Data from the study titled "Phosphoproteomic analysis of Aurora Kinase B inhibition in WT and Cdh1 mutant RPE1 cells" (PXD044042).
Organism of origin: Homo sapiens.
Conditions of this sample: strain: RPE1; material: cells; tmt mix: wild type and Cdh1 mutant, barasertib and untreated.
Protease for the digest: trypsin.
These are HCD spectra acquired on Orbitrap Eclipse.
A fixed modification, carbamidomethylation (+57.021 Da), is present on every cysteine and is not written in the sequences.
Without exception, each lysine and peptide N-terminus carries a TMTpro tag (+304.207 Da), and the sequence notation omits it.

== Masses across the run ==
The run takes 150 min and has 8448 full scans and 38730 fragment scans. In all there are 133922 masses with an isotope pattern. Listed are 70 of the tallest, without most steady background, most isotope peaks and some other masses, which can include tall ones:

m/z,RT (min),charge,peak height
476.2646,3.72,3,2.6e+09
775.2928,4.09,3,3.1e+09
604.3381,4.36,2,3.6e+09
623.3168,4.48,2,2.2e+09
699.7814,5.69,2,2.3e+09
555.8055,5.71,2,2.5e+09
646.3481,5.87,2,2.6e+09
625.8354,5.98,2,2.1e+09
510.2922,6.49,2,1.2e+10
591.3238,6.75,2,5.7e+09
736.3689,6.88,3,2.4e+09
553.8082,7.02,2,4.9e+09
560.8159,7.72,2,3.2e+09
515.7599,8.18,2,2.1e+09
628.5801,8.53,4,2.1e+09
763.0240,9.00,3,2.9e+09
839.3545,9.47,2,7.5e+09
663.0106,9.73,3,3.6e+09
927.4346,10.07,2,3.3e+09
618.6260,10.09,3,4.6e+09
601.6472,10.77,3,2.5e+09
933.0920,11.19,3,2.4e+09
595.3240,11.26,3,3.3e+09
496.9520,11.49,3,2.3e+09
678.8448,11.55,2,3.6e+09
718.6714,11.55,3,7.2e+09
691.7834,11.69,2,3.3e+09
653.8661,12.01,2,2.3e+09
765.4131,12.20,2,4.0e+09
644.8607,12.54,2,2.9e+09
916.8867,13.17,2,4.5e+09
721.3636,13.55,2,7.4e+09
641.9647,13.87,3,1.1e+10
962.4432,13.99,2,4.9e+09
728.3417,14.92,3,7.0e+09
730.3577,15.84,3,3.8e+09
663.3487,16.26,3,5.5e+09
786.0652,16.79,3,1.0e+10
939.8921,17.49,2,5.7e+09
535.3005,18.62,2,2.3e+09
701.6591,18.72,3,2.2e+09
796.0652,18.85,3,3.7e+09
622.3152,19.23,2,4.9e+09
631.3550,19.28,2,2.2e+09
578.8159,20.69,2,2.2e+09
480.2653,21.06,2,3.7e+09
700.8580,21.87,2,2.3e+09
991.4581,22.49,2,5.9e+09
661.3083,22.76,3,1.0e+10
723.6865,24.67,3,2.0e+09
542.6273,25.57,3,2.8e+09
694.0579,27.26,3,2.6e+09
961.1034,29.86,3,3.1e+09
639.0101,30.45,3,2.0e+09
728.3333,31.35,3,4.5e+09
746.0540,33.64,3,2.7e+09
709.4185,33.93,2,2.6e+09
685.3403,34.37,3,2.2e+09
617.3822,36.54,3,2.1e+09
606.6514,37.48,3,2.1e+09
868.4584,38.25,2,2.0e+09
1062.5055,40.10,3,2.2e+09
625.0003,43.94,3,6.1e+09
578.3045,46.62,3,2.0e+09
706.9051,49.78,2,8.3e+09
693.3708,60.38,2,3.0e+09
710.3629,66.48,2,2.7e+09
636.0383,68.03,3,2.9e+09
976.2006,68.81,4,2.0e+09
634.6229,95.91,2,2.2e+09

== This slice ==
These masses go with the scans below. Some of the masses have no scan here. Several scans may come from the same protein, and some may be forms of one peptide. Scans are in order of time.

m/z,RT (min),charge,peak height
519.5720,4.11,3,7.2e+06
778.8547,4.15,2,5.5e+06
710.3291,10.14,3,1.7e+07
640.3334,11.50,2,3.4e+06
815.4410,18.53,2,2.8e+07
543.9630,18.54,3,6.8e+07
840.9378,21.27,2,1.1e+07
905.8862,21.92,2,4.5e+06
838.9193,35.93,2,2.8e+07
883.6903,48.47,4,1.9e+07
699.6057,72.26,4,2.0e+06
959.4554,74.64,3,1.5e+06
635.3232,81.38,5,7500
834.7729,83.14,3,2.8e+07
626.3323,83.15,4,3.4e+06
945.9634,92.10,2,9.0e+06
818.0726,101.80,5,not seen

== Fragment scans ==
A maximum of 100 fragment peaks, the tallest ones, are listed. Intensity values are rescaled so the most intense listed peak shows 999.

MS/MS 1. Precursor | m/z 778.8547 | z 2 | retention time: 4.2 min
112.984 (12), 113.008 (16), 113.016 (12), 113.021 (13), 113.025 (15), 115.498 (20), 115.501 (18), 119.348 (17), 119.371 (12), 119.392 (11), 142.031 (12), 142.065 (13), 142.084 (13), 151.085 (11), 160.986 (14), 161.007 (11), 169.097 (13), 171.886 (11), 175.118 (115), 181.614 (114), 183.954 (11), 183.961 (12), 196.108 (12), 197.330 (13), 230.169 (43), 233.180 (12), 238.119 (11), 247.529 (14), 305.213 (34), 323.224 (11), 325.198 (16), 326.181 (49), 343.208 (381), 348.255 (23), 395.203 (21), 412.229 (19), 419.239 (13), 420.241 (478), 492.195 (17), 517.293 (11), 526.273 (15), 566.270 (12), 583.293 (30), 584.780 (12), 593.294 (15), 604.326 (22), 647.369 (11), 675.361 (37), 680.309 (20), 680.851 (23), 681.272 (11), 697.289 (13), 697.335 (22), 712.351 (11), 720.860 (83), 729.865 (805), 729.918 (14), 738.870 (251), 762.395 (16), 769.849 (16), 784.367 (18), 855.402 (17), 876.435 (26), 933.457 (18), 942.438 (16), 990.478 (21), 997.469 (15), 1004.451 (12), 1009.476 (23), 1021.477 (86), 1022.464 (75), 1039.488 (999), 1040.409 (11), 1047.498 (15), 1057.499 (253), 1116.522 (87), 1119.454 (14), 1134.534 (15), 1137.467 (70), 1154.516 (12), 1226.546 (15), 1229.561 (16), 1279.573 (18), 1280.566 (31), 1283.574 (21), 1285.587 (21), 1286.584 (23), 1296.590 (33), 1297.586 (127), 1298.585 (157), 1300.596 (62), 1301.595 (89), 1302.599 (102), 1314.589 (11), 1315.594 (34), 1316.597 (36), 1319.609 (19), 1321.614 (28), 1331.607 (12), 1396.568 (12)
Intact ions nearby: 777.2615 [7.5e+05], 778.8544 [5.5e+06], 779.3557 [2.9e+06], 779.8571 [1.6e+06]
Peptide candidates:
  DPSASNGGGS[Phospho]PAR - 0.99
Source protein: Vinexin (SORBS3, O60504)
Matched peaks:
ion	m/z
y1	175.12
y3	343.21
y7	681.27
y11	1040.41
y12	1137.47
b1	420.24
b2	517.29
b3	604.33
b4	675.36
b5	762.40
b6	876.44
b7	933.46
b8	990.48
b9	1047.50
y3-18	325.20
y3-17	326.18
y4-98	412.23
y4-18	492.20
y6-98	526.27
y7-98	583.29
y8-98	697.34
y9-98	784.37
y10-98	855.40
y11-98	942.44
y12-98	1039.49
y12-18	1119.45
b10-98	1116.52
a4	647.37
precursor-98(2+)	729.87
precursor-18(2+)	769.85
int(PA)	169.10
tag ion	305.21

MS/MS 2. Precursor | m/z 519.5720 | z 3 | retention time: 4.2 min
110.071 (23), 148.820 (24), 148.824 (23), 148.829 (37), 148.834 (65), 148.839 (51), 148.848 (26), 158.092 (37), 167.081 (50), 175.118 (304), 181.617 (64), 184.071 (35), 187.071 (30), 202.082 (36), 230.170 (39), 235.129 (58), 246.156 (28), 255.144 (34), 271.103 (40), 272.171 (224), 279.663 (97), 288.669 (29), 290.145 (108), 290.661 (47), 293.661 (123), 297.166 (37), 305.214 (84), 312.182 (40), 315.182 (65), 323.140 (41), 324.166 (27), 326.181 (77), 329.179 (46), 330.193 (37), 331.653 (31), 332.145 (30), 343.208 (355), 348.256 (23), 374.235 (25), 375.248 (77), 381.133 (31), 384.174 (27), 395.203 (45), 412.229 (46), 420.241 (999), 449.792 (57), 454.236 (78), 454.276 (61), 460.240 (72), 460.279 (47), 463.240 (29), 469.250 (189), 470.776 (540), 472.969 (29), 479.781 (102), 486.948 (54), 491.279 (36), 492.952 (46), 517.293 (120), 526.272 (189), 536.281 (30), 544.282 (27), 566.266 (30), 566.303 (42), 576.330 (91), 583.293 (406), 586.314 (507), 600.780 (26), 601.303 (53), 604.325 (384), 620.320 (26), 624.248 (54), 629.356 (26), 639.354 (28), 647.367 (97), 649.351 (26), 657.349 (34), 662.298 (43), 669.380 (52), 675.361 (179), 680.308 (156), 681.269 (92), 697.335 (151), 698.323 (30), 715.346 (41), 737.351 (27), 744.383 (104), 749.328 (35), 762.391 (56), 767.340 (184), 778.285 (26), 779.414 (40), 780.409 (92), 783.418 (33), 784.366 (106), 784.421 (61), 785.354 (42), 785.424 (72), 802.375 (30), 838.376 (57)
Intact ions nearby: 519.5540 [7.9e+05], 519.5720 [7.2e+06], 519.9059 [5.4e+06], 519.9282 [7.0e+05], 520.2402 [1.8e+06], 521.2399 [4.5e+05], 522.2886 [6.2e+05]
The same neutral mass as scan 1, at another charge and at about the same time. Shared peaks include scan 1's b1, b2, b3, b4, b5, y1, y3 and y7.
Peptide candidates:
  DPSASNGGGS[Phospho]PAR - 0.99
Source protein: Vinexin (SORBS3, O60504)
Matched peaks:
ion	m/z
y1	175.12
y2	246.16
y3	343.21
y6	624.25
y7	681.27
b1	420.24
b2	517.29
b3	604.33
b4	675.36
b5	762.39
y1-17	158.09
y3-17	326.18
y4-98	412.23
y5-98	469.25
y5-98(2+)	235.13
y6-98	526.27
y7-98	583.29
y8-98	697.34
y8-17	778.29
y9-98	784.37
b3-18	586.31
b4-18	657.35
b5-18	744.38
a3	576.33
a4	647.37
int(SN-18)	184.07
int(SN)	202.08
tag ion	305.21

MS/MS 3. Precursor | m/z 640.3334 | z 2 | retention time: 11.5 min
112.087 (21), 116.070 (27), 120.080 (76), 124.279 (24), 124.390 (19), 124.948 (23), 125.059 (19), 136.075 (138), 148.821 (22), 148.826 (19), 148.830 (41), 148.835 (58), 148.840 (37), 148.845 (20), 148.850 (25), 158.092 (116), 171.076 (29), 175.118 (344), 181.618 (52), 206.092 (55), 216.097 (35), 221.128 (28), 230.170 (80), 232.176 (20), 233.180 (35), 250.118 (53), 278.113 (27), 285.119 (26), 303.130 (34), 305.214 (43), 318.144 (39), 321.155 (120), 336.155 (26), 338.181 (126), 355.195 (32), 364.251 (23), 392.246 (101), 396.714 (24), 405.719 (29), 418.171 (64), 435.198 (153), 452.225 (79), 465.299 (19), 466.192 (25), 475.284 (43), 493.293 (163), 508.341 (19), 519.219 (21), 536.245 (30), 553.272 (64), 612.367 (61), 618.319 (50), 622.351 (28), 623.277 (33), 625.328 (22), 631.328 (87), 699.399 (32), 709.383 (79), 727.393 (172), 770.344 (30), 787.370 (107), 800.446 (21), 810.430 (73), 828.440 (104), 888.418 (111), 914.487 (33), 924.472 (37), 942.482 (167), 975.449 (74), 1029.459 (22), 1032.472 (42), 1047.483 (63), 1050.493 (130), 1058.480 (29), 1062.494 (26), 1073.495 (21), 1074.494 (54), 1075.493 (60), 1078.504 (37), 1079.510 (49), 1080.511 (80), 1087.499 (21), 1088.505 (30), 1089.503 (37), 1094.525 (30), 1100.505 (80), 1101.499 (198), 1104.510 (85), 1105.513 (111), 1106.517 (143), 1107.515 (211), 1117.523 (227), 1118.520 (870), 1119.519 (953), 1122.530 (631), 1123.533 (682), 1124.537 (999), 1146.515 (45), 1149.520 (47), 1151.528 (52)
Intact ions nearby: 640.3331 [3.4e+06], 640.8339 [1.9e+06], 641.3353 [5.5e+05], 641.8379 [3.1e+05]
Peptide candidates:
  STFSTNYR - 0.99
Source protein: Keratin, type I cytoskeletal 18 (KRT18, P05783) (or a close relative)
Matched peaks:
ion	m/z
y1	175.12
y2	338.18
y3	452.23
y4	553.27
y6	787.37
y7	888.42
b1	392.25
b2	493.29
b4	727.39
b5	828.44
b6	942.48
y1-17	158.09
y2-17	321.16
y3-17	435.20
y4-17	536.25
y5-17	623.28
y6-17	770.34
b2-18	475.28
b3-18	622.35
b4-18	709.38
b5-18	810.43
b6-18	924.47
a1	364.25
a2	465.30
a3	612.37
a4	699.40
a5	800.45
a6	914.49
precursor-18(2+)	631.33
int(STN-18)	285.12
int(STN)	303.13
int(TFS-18)	318.14
int(TFS)	336.16
int(STNY)	466.19
Imm-R-17	112.09
Imm-F	120.08
Imm-Y	136.08
tag ion	305.21

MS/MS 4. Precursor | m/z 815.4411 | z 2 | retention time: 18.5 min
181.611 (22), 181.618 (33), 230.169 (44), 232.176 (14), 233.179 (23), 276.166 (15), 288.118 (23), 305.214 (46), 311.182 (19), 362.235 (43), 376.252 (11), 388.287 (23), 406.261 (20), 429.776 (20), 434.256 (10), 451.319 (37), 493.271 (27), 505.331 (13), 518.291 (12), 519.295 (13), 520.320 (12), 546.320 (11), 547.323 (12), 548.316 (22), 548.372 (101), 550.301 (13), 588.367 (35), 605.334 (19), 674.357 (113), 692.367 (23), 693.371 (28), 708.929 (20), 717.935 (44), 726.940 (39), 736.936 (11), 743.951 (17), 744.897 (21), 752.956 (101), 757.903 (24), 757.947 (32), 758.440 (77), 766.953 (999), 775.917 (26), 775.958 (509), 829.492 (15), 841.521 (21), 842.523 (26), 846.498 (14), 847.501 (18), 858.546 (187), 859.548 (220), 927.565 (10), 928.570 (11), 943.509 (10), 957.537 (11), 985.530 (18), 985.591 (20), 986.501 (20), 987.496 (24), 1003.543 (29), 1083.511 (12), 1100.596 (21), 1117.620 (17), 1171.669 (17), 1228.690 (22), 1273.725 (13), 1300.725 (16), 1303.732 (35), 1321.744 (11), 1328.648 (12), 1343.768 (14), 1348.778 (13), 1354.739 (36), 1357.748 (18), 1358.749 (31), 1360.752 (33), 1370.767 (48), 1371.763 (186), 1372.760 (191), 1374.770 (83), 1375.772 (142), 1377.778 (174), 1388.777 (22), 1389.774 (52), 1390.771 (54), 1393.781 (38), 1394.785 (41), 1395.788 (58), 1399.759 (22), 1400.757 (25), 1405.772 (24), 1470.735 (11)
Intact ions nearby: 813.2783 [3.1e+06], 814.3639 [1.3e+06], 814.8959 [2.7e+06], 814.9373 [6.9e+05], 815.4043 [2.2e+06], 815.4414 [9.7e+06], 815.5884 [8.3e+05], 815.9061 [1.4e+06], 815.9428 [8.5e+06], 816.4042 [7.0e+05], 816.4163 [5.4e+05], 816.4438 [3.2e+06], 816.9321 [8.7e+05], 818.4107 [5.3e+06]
Peptide candidates:
  GWGS[Phospho]PGRPK - 0.90
Source protein: Zinc finger SWIM domain-containing protein 8 (ZSWIM8, A7E2V4)
Matched peaks:
ion	m/z
y1	451.32
y2	548.37
y5	858.55
y5(2+)	429.78
b1	362.24
b2	548.32
b3	605.33
y5-17	841.52
y6-98	927.57
b4-98	674.36
a2	520.32
tag ion	305.21
y6-98 isotope	928.57

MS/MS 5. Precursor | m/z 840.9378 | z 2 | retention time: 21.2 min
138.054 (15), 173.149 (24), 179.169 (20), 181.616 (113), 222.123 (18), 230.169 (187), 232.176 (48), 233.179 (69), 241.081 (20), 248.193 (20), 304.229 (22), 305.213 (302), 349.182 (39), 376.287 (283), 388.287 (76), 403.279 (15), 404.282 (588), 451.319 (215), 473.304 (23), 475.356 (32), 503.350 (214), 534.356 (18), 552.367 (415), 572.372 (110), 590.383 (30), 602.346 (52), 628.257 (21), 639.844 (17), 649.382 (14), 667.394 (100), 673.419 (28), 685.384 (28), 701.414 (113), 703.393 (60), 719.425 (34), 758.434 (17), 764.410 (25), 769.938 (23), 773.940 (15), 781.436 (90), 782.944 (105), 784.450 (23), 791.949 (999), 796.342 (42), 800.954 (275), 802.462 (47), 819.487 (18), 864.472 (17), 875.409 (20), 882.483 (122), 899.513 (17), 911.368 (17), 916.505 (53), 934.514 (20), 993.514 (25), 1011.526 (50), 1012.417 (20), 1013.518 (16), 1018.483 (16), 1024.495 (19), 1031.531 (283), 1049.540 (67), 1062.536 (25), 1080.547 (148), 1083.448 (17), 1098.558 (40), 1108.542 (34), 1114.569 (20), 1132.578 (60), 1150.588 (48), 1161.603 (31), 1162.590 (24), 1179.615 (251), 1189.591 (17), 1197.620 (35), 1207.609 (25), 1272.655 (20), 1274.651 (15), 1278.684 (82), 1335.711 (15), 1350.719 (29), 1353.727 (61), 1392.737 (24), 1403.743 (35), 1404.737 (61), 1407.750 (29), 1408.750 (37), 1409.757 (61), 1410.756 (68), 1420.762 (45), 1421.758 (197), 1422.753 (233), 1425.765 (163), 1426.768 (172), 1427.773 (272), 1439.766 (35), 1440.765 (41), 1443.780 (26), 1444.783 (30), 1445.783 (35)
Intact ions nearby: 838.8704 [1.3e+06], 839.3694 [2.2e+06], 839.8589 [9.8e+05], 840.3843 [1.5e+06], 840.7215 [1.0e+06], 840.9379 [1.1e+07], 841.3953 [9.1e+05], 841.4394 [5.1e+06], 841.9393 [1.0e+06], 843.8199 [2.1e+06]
Peptide candidates:
  VVS[Phospho]ETNDTK - 0.90
  VVSET[Phospho]NDTK - 0.10
Source protein: Keratin, type I cytoskeletal 18 (KRT18, P05783) (or a close relative)
Matched peaks for the first candidate:
ion	m/z
y1	451.32
y2	552.37
y3	667.39
y4	781.44
y5	882.48
y6	1011.53
b1	404.28
b2	503.35
y2-18	534.36
y3-18	649.38
y4-17	764.41
y5-18	864.47
y6-18	993.51
y7-98	1080.55
y8-98	1179.62
b3-98	572.37
b4-98	701.41
b5-98	802.46
b6-98	916.51
b7-98	1031.53
b8-98	1132.58
a1	376.29
a2	475.36
precursor-98(2+)	791.95
tag ion	305.21

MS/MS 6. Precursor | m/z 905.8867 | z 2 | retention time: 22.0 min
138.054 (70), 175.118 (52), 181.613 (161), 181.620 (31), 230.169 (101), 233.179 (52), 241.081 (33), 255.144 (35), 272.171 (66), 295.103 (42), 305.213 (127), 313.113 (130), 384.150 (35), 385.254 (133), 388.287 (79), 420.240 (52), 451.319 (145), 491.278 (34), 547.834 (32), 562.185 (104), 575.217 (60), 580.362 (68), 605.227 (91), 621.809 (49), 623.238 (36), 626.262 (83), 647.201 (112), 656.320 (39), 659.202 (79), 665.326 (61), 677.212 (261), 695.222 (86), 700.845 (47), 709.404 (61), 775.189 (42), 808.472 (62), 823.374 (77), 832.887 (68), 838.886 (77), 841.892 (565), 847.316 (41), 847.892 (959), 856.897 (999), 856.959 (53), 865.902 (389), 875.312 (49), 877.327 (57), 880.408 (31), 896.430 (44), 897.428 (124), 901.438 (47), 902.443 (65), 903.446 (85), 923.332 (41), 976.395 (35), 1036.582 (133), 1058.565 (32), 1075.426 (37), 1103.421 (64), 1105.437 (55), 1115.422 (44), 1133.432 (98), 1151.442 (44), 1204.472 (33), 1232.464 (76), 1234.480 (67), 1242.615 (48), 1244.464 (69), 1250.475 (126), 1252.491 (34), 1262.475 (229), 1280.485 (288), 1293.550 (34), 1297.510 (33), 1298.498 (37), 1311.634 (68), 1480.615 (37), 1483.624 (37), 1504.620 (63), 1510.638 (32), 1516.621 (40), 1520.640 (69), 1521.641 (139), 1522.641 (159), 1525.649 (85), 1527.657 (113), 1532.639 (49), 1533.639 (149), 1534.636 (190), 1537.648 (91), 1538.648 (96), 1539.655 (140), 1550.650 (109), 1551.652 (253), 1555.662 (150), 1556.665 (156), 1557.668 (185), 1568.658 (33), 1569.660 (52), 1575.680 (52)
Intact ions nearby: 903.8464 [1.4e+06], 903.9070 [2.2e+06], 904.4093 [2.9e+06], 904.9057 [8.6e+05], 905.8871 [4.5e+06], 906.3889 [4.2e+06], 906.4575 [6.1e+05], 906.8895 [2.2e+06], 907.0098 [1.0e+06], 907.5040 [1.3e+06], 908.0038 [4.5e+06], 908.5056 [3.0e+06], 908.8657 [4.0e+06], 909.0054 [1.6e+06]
Peptide candidates:
  DASS[Phospho]QDCYDIPR - 0.45
  DAS[Phospho]SQDCYDIPR - 0.45
Source protein: GRB2-associated-binding protein 1 (GAB1, Q13480)
Matched peaks for the first candidate:
ion	m/z
y1	175.12
y2	272.17
y3	385.25
y6	823.37
b1	420.24
b2	491.28
y2-17	255.14
y11-98	1293.55
precursor-98(2+)	856.90
tag ion	305.21

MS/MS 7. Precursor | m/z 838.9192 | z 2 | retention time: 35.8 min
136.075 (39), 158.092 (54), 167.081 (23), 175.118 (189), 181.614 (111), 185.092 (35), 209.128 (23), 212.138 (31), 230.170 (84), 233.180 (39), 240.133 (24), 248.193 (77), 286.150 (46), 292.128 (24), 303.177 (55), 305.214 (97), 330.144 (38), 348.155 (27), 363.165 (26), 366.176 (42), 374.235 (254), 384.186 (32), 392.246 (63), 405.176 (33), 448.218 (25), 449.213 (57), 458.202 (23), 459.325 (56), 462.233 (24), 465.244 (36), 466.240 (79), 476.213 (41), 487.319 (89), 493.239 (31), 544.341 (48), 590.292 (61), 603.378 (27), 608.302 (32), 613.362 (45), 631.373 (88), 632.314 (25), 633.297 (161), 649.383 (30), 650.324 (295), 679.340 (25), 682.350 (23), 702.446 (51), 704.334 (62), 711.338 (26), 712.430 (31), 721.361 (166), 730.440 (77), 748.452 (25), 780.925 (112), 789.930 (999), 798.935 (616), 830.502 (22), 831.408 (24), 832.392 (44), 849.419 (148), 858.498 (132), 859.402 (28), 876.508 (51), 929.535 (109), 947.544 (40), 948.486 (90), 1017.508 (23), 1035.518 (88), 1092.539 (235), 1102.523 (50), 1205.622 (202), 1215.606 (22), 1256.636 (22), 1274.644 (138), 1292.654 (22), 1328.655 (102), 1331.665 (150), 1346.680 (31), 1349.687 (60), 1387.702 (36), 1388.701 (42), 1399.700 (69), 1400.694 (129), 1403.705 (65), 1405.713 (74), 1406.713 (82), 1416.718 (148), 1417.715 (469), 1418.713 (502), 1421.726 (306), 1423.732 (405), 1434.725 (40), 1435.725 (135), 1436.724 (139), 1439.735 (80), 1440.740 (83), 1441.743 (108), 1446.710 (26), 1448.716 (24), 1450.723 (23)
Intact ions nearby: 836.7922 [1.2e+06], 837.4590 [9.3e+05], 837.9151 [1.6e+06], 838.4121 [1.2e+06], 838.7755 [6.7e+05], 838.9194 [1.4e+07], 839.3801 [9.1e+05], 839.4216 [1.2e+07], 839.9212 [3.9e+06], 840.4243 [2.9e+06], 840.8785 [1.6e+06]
Peptide candidates:
  S[Phospho]LGSVQAPSYGAR - 0.99
Source protein: Keratin, type I cytoskeletal 18 (KRT18, P05783) (or a close relative)
Matched peaks:
ion	m/z
y1	175.12
y3	303.18
y4	466.24
y6	650.32
y7	721.36
y8	849.42
y9	948.49
y10	1035.52
y11	1092.54
y12	1205.62
y1-17	158.09
y3-17	286.15
y4-17	449.21
y6-18	632.31
y6-17	633.30
y7-17	704.33
y8-18	831.41
y8-17	832.39
y10-18	1017.51
b2-98	487.32
b3-98	544.34
b4-98	631.37
b4-18	711.34
b5-98	730.44
b6-98	858.50
b7-98	929.54
precursor-98(2+)	789.93
int(YGA)	292.13
int(PSY-18)	330.14
int(PSY)	348.16
int(QAPS)	384.19
int(PSYG)	405.18
int(PSYGA)	476.21
Imm-Y	136.08
tag ion	305.21

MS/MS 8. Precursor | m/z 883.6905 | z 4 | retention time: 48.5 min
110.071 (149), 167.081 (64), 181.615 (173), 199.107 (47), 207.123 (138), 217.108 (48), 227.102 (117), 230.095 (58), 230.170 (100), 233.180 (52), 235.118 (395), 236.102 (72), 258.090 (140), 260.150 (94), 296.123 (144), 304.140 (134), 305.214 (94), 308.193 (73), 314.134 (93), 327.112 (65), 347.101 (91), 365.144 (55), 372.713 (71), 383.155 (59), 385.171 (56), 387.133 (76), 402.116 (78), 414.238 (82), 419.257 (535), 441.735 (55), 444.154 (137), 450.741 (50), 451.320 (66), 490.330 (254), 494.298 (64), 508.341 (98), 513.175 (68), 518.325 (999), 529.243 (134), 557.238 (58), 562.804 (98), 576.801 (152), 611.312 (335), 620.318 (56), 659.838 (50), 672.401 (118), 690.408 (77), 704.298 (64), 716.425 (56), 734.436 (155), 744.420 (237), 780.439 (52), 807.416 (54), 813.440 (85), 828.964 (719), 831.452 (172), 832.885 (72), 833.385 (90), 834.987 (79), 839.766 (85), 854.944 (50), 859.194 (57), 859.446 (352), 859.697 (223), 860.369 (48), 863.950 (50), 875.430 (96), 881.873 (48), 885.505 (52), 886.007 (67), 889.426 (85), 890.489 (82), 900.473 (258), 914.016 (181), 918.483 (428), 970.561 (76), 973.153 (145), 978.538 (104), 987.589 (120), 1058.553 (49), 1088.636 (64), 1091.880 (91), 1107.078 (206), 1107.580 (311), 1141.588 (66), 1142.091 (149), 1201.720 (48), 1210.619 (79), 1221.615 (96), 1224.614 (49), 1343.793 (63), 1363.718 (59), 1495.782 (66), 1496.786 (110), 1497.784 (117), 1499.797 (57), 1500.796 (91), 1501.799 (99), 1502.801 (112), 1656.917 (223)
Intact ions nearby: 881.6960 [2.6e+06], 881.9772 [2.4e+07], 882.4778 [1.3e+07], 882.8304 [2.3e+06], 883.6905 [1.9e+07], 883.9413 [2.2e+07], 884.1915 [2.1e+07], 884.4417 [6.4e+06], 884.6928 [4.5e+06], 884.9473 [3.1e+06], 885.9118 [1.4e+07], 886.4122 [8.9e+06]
Peptide candidates:
  NVPESSPHS[Phospho]PCEGLPSEAALTPRPEGK - 0.98
Source protein: Zinc finger SWIM domain-containing protein 8 (ZSWIM8, A7E2V4)
Matched peaks:
ion	m/z
y1	451.32
y2	508.34
y4	734.44
y6	987.59
y6(2+)	494.30
y7	1088.64
y8	1201.72
y10	1343.79
y10(2+)	672.40
y12(2+)	780.44
y13	1656.92
y13(2+)	828.96
y14(2+)	885.51
y15(2+)	914.02
y16(2+)	978.54
y17(2+)	1058.55
y18(2+)	1107.08
b1	419.26
b2	518.33
b4	744.42
b5	831.45
b6	918.48
b8(2+)	576.80
b13(2+)	881.87
y4-18	716.43
y6-17	970.56
y19-98(2+)	1141.59
b5-18	813.44
b6-18	900.47
b9-98	1221.62
b9-98(2+)	611.31
b10-98(2+)	659.84
b13-98(2+)	832.89
b14-98(2+)	889.43
a2	490.33
a6	890.49
precursor-98(4+)	859.19
int(TP)	199.11
int(PH-28)	207.12
int(PE)	227.10
int(PC-28)	230.10
int(PH)	235.12
int(PC)	258.09
int(PES-18)	296.12
int(PES)	314.13
int(CEG)	347.10
int(PSEA)	385.17
int(PCE)	387.13
int(PHS[Phospho])	402.12
int(PCEG)	444.15
int(PCEGL)	557.24
Imm-H	110.07
tag ion	305.21
b13-98(2+) isotope	833.39
y14(2+) isotope	886.01
y18(2+) isotope	1107.58
y19-98(2+) isotope	1142.09

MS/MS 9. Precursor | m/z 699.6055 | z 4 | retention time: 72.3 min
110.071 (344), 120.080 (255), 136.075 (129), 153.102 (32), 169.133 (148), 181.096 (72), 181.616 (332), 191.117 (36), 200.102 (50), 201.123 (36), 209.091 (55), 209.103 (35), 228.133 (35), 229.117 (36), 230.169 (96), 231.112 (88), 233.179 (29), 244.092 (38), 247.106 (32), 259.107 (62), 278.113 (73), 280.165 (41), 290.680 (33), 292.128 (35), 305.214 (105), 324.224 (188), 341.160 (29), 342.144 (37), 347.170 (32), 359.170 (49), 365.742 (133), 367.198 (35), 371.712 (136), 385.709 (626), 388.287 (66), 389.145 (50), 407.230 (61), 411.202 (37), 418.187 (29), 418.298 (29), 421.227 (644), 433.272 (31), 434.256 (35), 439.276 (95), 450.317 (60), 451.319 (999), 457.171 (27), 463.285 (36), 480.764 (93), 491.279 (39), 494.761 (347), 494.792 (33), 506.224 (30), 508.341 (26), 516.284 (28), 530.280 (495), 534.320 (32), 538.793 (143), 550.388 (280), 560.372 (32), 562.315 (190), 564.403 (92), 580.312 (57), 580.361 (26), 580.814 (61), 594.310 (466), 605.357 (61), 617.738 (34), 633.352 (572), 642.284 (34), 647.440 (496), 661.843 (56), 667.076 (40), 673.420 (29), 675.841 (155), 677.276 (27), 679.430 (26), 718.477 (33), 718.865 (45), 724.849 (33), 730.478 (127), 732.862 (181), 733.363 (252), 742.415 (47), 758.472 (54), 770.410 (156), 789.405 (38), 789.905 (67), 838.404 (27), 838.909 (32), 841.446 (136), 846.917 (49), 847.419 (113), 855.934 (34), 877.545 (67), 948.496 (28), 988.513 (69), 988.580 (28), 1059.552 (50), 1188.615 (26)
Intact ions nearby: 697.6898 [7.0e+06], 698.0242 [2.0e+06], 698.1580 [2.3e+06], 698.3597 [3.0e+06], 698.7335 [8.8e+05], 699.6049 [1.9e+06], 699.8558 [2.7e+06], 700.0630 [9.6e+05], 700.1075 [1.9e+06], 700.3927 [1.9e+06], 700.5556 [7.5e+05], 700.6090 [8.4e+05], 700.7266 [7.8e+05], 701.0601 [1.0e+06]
Peptide candidates:
  EGAAHAFAQYNLDQFT[Phospho]PVK - 0.99
Source protein: F-actin-capping protein subunit alpha-2 (CAPZA2, P47755)
Matched peaks:
ion	m/z
y1	451.32
y2	550.39
y3	647.44
y3(2+)	324.22
b1	434.26
b2	491.28
b3	562.32
b4	633.35
b5	770.41
b5(2+)	385.71
b6	841.45
b6(2+)	421.23
b7	988.51
b7(2+)	494.76
b8	1059.55
b8(2+)	530.28
b9(2+)	594.31
b10(2+)	675.84
b11(2+)	732.86
b12(2+)	789.41
b13(2+)	846.92
y4-98	730.48
y4-98(2+)	365.74
y5-98	877.55
y5-98(2+)	439.28
b13-17(2+)	838.40
a2	463.29
a3	534.32
a4	605.36
a5	742.42
int(AQ)	200.10
int(LD-28)	201.12
int(AH)	209.10
int(NL)	228.13
int(LD)	229.12
int(DQ)	244.09
int(YN)	278.11
int(QY)	292.13
int(FAQ)	347.17
int(YNLD)	506.22
Imm-H	110.07
Imm-F	120.08
Imm-Y	136.08
tag ion	305.21
b11(2+) isotope	733.36
b12(2+) isotope	789.91
b13-17(2+) isotope	838.91

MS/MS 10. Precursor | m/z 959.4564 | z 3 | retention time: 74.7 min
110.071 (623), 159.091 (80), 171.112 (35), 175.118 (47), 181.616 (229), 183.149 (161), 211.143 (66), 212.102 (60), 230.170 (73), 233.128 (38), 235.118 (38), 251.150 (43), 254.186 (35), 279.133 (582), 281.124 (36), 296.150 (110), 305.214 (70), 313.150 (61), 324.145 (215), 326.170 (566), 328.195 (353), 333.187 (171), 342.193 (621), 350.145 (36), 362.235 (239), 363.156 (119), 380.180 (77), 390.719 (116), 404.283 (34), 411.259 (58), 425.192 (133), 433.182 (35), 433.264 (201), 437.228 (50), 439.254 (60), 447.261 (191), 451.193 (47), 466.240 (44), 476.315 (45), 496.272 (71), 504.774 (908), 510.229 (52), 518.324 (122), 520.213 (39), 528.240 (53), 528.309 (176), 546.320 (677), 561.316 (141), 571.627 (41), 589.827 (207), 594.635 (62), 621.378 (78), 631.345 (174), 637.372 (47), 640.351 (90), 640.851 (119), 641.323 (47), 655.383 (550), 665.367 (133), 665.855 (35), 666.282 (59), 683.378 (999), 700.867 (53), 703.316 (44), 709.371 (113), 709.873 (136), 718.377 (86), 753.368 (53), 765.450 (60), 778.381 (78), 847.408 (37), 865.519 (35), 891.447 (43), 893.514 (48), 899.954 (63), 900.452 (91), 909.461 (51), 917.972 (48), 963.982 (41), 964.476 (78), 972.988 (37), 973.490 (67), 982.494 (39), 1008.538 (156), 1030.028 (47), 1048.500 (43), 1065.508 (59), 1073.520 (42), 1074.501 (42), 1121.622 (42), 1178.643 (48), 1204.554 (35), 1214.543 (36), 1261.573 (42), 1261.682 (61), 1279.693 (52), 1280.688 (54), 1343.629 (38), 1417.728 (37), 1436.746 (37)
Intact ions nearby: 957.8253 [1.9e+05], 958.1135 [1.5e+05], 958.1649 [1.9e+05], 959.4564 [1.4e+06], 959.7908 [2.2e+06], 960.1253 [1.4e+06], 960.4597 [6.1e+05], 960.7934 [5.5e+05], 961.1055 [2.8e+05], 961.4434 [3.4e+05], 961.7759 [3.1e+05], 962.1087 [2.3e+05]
Peptide candidates:
  GPSHPLDLGTSS[Phospho]PNTSQIHWTPY - 0.75
  GPSHPLDLGTS[Phospho]SPNTSQIHWTPY - 0.15
Source protein: Vinexin (SORBS3, O60504)
Matched peaks for the first candidate:
ion	m/z
y2	279.13
y3	380.18
y5	703.32
y11	1343.63
b1	362.24
b3	546.32
b4	683.38
b4(2+)	342.19
b5(2+)	390.72
b6	893.51
b6(2+)	447.26
b7	1008.54
b7(2+)	504.77
b8	1121.62
b8(2+)	561.32
b9	1178.64
b9(2+)	589.83
b10	1279.69
b10(2+)	640.35
y19-98(2+)	1048.50
b3-18	528.31
b4-18	665.37
b4-18(2+)	333.19
b10-18	1261.68
b10-18(2+)	631.35
b12-98(2+)	718.38
b16-98(2+)	917.97
a3	518.32
a4	655.38
a6	865.52
int(LG)	171.11
int(PL-28)	183.15
int(PL)	211.14
int(PN)	212.10
int(HP)	235.12
int(IH)	251.15
int(HW-28)	296.15
int(PNT)	313.15
int(HW)	324.15
int(PLD)	326.17
int(HWT)	425.19
int(IHW)	437.23
int(PLDL)	439.25
int(SQIH)	466.24
int(PLDLG)	496.27
int(PNTSQ)	528.24
int(PNTSQI)	641.32
Imm-H	110.07
Imm-W	159.09
tag ion	305.21
b10(2+) isotope	640.85
b10 isotope	1280.69

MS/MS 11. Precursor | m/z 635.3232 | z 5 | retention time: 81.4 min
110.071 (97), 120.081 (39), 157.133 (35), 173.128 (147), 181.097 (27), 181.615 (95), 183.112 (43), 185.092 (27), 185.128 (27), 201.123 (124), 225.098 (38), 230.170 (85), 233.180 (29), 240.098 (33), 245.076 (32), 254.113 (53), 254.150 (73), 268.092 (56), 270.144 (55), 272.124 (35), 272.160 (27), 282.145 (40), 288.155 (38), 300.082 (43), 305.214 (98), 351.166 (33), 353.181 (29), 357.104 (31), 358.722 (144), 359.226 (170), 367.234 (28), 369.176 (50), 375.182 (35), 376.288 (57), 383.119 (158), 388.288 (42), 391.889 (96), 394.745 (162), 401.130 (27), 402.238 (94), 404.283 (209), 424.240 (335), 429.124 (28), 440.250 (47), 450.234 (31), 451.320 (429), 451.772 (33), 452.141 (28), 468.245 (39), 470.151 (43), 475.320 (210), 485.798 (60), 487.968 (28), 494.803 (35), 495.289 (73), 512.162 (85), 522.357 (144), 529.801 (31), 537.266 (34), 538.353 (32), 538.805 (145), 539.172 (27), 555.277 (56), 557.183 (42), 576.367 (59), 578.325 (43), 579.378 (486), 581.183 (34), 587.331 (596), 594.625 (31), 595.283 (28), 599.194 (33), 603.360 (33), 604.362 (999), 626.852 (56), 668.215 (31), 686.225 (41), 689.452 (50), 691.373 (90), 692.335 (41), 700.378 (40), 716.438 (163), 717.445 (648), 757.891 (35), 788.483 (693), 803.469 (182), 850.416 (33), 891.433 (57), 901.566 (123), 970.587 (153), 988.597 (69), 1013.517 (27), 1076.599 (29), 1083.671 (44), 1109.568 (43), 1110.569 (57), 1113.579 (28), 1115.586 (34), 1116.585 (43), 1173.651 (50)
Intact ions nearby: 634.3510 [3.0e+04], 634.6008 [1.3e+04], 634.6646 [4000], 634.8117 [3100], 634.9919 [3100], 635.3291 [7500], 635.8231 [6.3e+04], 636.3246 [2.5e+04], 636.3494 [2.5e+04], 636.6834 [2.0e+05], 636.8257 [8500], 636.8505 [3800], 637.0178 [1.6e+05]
Peptide candidates:
  VAELALSLSS[Phospho]TSDDEPPSSVSHGAK - 0.30
  VAELALSLS[Phospho]STSDDEPPSSVSHGAK - 0.30
  VAELALSLSSTS[Phospho]DDEPPSSVSHGAK - 0.20
  VAELALSLSST[Phospho]SDDEPPSSVSHGAK - 0.10
Source protein: Cap-specific mRNA (nucleoside-2'-O-)-methyltransferase 1 (CMTR1, Q8N1G2)
Matched peaks for the first candidate:
ion	m/z
y1	451.32
y2	522.36
y3	579.38
y4	716.44
y4(2+)	358.72
y5	803.47
y5(2+)	402.24
y6(2+)	451.77
y7(2+)	495.29
y8	1076.60
y8(2+)	538.81
y9	1173.65
y9(2+)	587.33
y9(3+)	391.89
y10(3+)	424.24
y11(2+)	700.38
y12(2+)	757.89
b1	404.28
b2	475.32
b3	604.36
b4	717.45
b5	788.48
b6	901.57
b7	988.60
y8-18(2+)	529.80
y9-18(2+)	578.33
y10-18(2+)	626.85
y11-18(2+)	691.37
y14-17(2+)	850.42
b7-18	970.59
b8-18	1083.67
a1	376.29
a3	576.37
a4	689.45
int(LA-28)	157.13
int(LS-28)	173.13
int(LS-18)	183.11
int(PS)	185.09
int(LA)	185.13
int(LS)	201.12
int(SH)	225.10
int(DE)	245.08
int(PSS-18)	254.11
int(ALS-18)	254.15
int(SLS-18)	270.14
int(PSS)	272.12
int(ALS)	272.16
int(PPS)	282.15
int(SLS)	288.16
int(PPSS)	369.18
int(PPSSV)	468.25
int(PPSSVS)	555.28
int(PSSVSH)	595.28
Imm-H	110.07
tag ion	305.21

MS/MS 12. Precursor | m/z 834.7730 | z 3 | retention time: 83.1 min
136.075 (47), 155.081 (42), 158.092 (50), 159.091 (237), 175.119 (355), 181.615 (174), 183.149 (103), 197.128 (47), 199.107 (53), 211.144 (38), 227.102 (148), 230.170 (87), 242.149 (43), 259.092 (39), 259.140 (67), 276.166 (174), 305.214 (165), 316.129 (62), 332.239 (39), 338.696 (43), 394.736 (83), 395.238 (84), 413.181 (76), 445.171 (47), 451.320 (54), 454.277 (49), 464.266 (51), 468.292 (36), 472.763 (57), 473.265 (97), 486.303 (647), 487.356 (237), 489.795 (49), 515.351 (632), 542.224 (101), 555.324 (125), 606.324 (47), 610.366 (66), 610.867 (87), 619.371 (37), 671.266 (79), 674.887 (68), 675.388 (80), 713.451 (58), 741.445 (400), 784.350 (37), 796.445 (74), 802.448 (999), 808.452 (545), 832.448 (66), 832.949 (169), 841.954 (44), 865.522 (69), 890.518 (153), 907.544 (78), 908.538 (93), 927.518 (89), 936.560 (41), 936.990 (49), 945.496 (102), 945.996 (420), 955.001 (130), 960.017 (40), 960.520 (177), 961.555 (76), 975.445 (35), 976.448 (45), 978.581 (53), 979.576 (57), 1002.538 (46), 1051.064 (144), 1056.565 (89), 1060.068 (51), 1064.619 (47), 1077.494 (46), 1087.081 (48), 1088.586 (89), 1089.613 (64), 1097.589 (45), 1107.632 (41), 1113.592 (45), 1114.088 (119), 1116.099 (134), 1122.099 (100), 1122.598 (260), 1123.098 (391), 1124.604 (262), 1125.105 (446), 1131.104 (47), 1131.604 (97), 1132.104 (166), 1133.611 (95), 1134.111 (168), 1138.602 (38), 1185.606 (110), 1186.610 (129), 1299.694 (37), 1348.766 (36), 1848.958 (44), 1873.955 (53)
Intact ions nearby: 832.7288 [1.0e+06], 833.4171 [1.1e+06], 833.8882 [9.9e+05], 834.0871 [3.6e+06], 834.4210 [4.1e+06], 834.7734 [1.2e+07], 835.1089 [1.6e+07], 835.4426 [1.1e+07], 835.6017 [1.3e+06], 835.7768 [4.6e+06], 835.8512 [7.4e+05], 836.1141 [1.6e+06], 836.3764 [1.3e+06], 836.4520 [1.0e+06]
Peptide candidates:
  PLPEWEELQAPVRS[Phospho]PITR - 0.99
Source protein: GRB2-associated-binding protein 1 (GAB1, Q13480)
Matched peaks:
ion	m/z
y1	175.12
y2	276.17
y4	486.30
b2	515.35
b4	741.45
b5	927.52
b6	1056.57
b7	1185.61
y1-17	158.09
y2-17	259.14
y4-18	468.29
y5-98	555.32
y8-98	907.54
y8-98(2+)	454.28
y9-98	978.58
y9-98(2+)	489.80
y10-18	1186.61
y11-18	1299.69
y11-98(2+)	610.37
y12-98	1348.77
y12-98(2+)	674.89
y14-98(2+)	832.45
y16-98(2+)	945.50
b14-98(2+)	960.02
a2	487.36
a4	713.45
int(PEW)	413.18
int(EWE)	445.17
int(PEWE)	542.22
int(PEWEE)	671.27
int(PEWEEL)	784.35
Imm-W	159.09
tag ion	305.21
y11-98(2+) isotope	610.87
y12-98(2+) isotope	675.39
y9-98 isotope	979.58

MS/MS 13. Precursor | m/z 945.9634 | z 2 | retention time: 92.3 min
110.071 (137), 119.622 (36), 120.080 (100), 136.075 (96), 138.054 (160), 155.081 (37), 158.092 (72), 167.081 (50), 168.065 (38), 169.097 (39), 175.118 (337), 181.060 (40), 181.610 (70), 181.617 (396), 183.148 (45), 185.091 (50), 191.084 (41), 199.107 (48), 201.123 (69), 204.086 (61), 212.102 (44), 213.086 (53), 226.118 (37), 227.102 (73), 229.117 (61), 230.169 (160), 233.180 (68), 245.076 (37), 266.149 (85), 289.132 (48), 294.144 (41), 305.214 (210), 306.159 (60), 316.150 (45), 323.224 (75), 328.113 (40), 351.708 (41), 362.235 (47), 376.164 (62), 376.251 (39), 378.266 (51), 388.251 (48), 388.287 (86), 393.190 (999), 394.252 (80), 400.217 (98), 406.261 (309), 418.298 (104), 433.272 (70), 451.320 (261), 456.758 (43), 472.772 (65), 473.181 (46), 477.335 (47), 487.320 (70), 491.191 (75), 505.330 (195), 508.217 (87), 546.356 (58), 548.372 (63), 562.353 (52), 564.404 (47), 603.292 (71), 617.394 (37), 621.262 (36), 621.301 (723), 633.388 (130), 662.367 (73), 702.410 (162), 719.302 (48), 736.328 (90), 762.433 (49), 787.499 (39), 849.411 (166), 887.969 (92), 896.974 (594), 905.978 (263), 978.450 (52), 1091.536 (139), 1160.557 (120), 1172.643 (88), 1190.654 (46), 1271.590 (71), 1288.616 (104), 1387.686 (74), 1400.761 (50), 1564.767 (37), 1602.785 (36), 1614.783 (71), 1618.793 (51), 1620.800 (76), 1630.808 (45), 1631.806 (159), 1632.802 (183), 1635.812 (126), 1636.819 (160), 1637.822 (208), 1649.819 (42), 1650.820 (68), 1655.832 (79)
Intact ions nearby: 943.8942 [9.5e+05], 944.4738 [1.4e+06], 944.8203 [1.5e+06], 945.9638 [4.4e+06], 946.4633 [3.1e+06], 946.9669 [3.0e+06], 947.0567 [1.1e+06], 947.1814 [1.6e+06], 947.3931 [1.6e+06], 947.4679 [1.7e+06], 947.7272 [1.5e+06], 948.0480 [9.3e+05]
Peptide candidates:
  TVQS[Phospho]LEIDLDSMR - 0.99
Source protein: Keratin, type I cytoskeletal 18 (KRT18, P05783) (or a close relative)
Matched peaks:
ion	m/z
y1	175.12
y2	306.16
y3	393.19
y4	508.22
y5	621.30
y6	736.33
y7	849.41
y8	978.45
y9	1091.54
b1	406.26
b2	505.33
b3	633.39
y1-17	158.09
y2-17	289.13
y3-17	376.16
y4-17	491.19
y5-18	603.29
y6-17	719.30
y10-98	1160.56
y10-17(2+)	621.26
y11-98	1288.62
y12-98	1387.69
b2-18	487.32
b4-98	702.41
b8-98	1172.64
b10-98	1400.76
a1	378.27
a2	477.34
precursor-98(2+)	896.97
int(ID-28)	201.12
int(ID)	229.12
int(LDS)	316.15
tag ion	305.21

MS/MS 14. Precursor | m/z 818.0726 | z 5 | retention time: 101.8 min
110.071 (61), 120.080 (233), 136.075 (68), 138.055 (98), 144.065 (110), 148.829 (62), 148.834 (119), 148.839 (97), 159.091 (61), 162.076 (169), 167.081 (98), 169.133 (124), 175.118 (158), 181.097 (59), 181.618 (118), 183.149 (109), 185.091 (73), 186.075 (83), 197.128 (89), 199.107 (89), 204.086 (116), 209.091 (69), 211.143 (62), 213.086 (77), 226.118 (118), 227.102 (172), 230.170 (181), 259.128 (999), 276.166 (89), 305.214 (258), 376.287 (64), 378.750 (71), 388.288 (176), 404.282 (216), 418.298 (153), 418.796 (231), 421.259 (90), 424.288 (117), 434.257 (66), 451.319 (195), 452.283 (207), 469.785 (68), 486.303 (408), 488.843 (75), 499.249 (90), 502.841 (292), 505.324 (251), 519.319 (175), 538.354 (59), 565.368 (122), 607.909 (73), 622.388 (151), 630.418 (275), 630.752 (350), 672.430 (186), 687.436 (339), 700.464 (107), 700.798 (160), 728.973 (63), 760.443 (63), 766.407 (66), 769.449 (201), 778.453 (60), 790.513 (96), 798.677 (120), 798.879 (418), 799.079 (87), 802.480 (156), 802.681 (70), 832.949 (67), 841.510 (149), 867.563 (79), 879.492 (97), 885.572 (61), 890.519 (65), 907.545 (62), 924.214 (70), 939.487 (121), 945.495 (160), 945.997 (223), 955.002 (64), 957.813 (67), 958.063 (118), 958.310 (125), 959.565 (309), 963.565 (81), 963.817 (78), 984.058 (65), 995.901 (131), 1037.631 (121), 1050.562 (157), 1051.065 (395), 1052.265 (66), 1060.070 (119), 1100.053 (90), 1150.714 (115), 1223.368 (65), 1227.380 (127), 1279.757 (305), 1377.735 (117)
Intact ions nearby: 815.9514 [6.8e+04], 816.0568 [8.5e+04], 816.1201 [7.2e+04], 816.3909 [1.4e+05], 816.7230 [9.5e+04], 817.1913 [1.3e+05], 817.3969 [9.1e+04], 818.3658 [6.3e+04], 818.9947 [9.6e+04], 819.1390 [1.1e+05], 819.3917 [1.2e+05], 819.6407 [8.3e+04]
Compared with scan 12, the neutral mass is about 1584.03 Da heavier. The peaks in common include scan 12's y1, y2 and y4.
Peptide candidates:
  VKPAPLEIKPLPEWEELQAPVRS[Phospho]PITR - 0.90
Source protein: GRB2-associated-binding protein 1 (GAB1, Q13480)
Matched peaks:
ion	m/z
y1	175.12
y2	276.17
y4	486.30
b1	404.28
b2(2+)	418.80
b4(2+)	502.84
b6(2+)	607.91
b7(2+)	672.43
b8(2+)	728.97
b9(3+)	630.42
b11(3+)	700.46
y8-98	907.55
y16-98(2+)	945.50
y18-98(2+)	1050.56
a1	376.29
Imm-W	159.09
tag ion	305.21
b9(3+) isotope	630.75
b11(3+) isotope	700.80
y16-98(2+) isotope	946.00

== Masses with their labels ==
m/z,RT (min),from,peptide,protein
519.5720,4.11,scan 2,DPSASNGGGS[Phospho]PAR,SORBS3
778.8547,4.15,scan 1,DPSASNGGGS[Phospho]PAR,SORBS3
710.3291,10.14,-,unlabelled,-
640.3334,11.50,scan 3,STFSTNYR,KRT18 (or a close relative)
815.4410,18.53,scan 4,GWGS[Phospho]PGRPK,ZSWIM8
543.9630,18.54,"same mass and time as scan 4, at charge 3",GWGS[Phospho]PGRPK,ZSWIM8
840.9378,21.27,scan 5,VVS[Phospho]ETNDTK (site uncertain),KRT18 (or a close relative)
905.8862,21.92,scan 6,DASS[Phospho]QDCYDIPR (site uncertain),GAB1
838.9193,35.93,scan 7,S[Phospho]LGSVQAPSYGAR,KRT18 (or a close relative)
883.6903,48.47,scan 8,NVPESSPHS[Phospho]PCEGLPSEAALTPRPEGK,ZSWIM8
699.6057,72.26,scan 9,EGAAHAFAQYNLDQFT[Phospho]PVK,CAPZA2
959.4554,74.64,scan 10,GPSHPLDLGTSS[Phospho]PNTSQIHWTPY (site uncertain),SORBS3
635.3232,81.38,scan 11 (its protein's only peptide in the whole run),VAELALSLSS[Phospho]TSDDEPPSSVSHGAK (site uncertain),CMTR1 (rests on one peptide)
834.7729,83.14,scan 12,PLPEWEELQAPVRS[Phospho]PITR,GAB1
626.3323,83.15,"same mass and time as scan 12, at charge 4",PLPEWEELQAPVRS[Phospho]PITR,GAB1
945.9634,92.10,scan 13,TVQS[Phospho]LEIDLDSMR,KRT18 (or a close relative)
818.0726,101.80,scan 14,VKPAPLEIKPLPEWEELQAPVRS[Phospho]PITR,GAB1

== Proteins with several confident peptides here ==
- Scans 1, 2 and 10: 2 peptides of Vinexin (SORBS3, O60504). These scans cover residues 364-376 and 595-617 of its 671 residues.
- Scans 3, 5, 7 and 13: 4 peptides of Keratin, type I cytoskeletal 18 (KRT18, P05783). These scans cover residues 7-27, 302-314 and 418-426 of its 430 residues.
- Scans 4 and 8: 2 peptides of Zinc finger SWIM domain-containing protein 8 (ZSWIM8, A7E2V4). These scans cover residues 1084-1110 and 1127-1135 of its 1837 residues.
- Scans 6, 12 and 14: 3 peptides of GRB2-associated-binding protein 1 (GAB1, Q13480). These scans cover residues 399-410 and 529-555 of its 694 residues.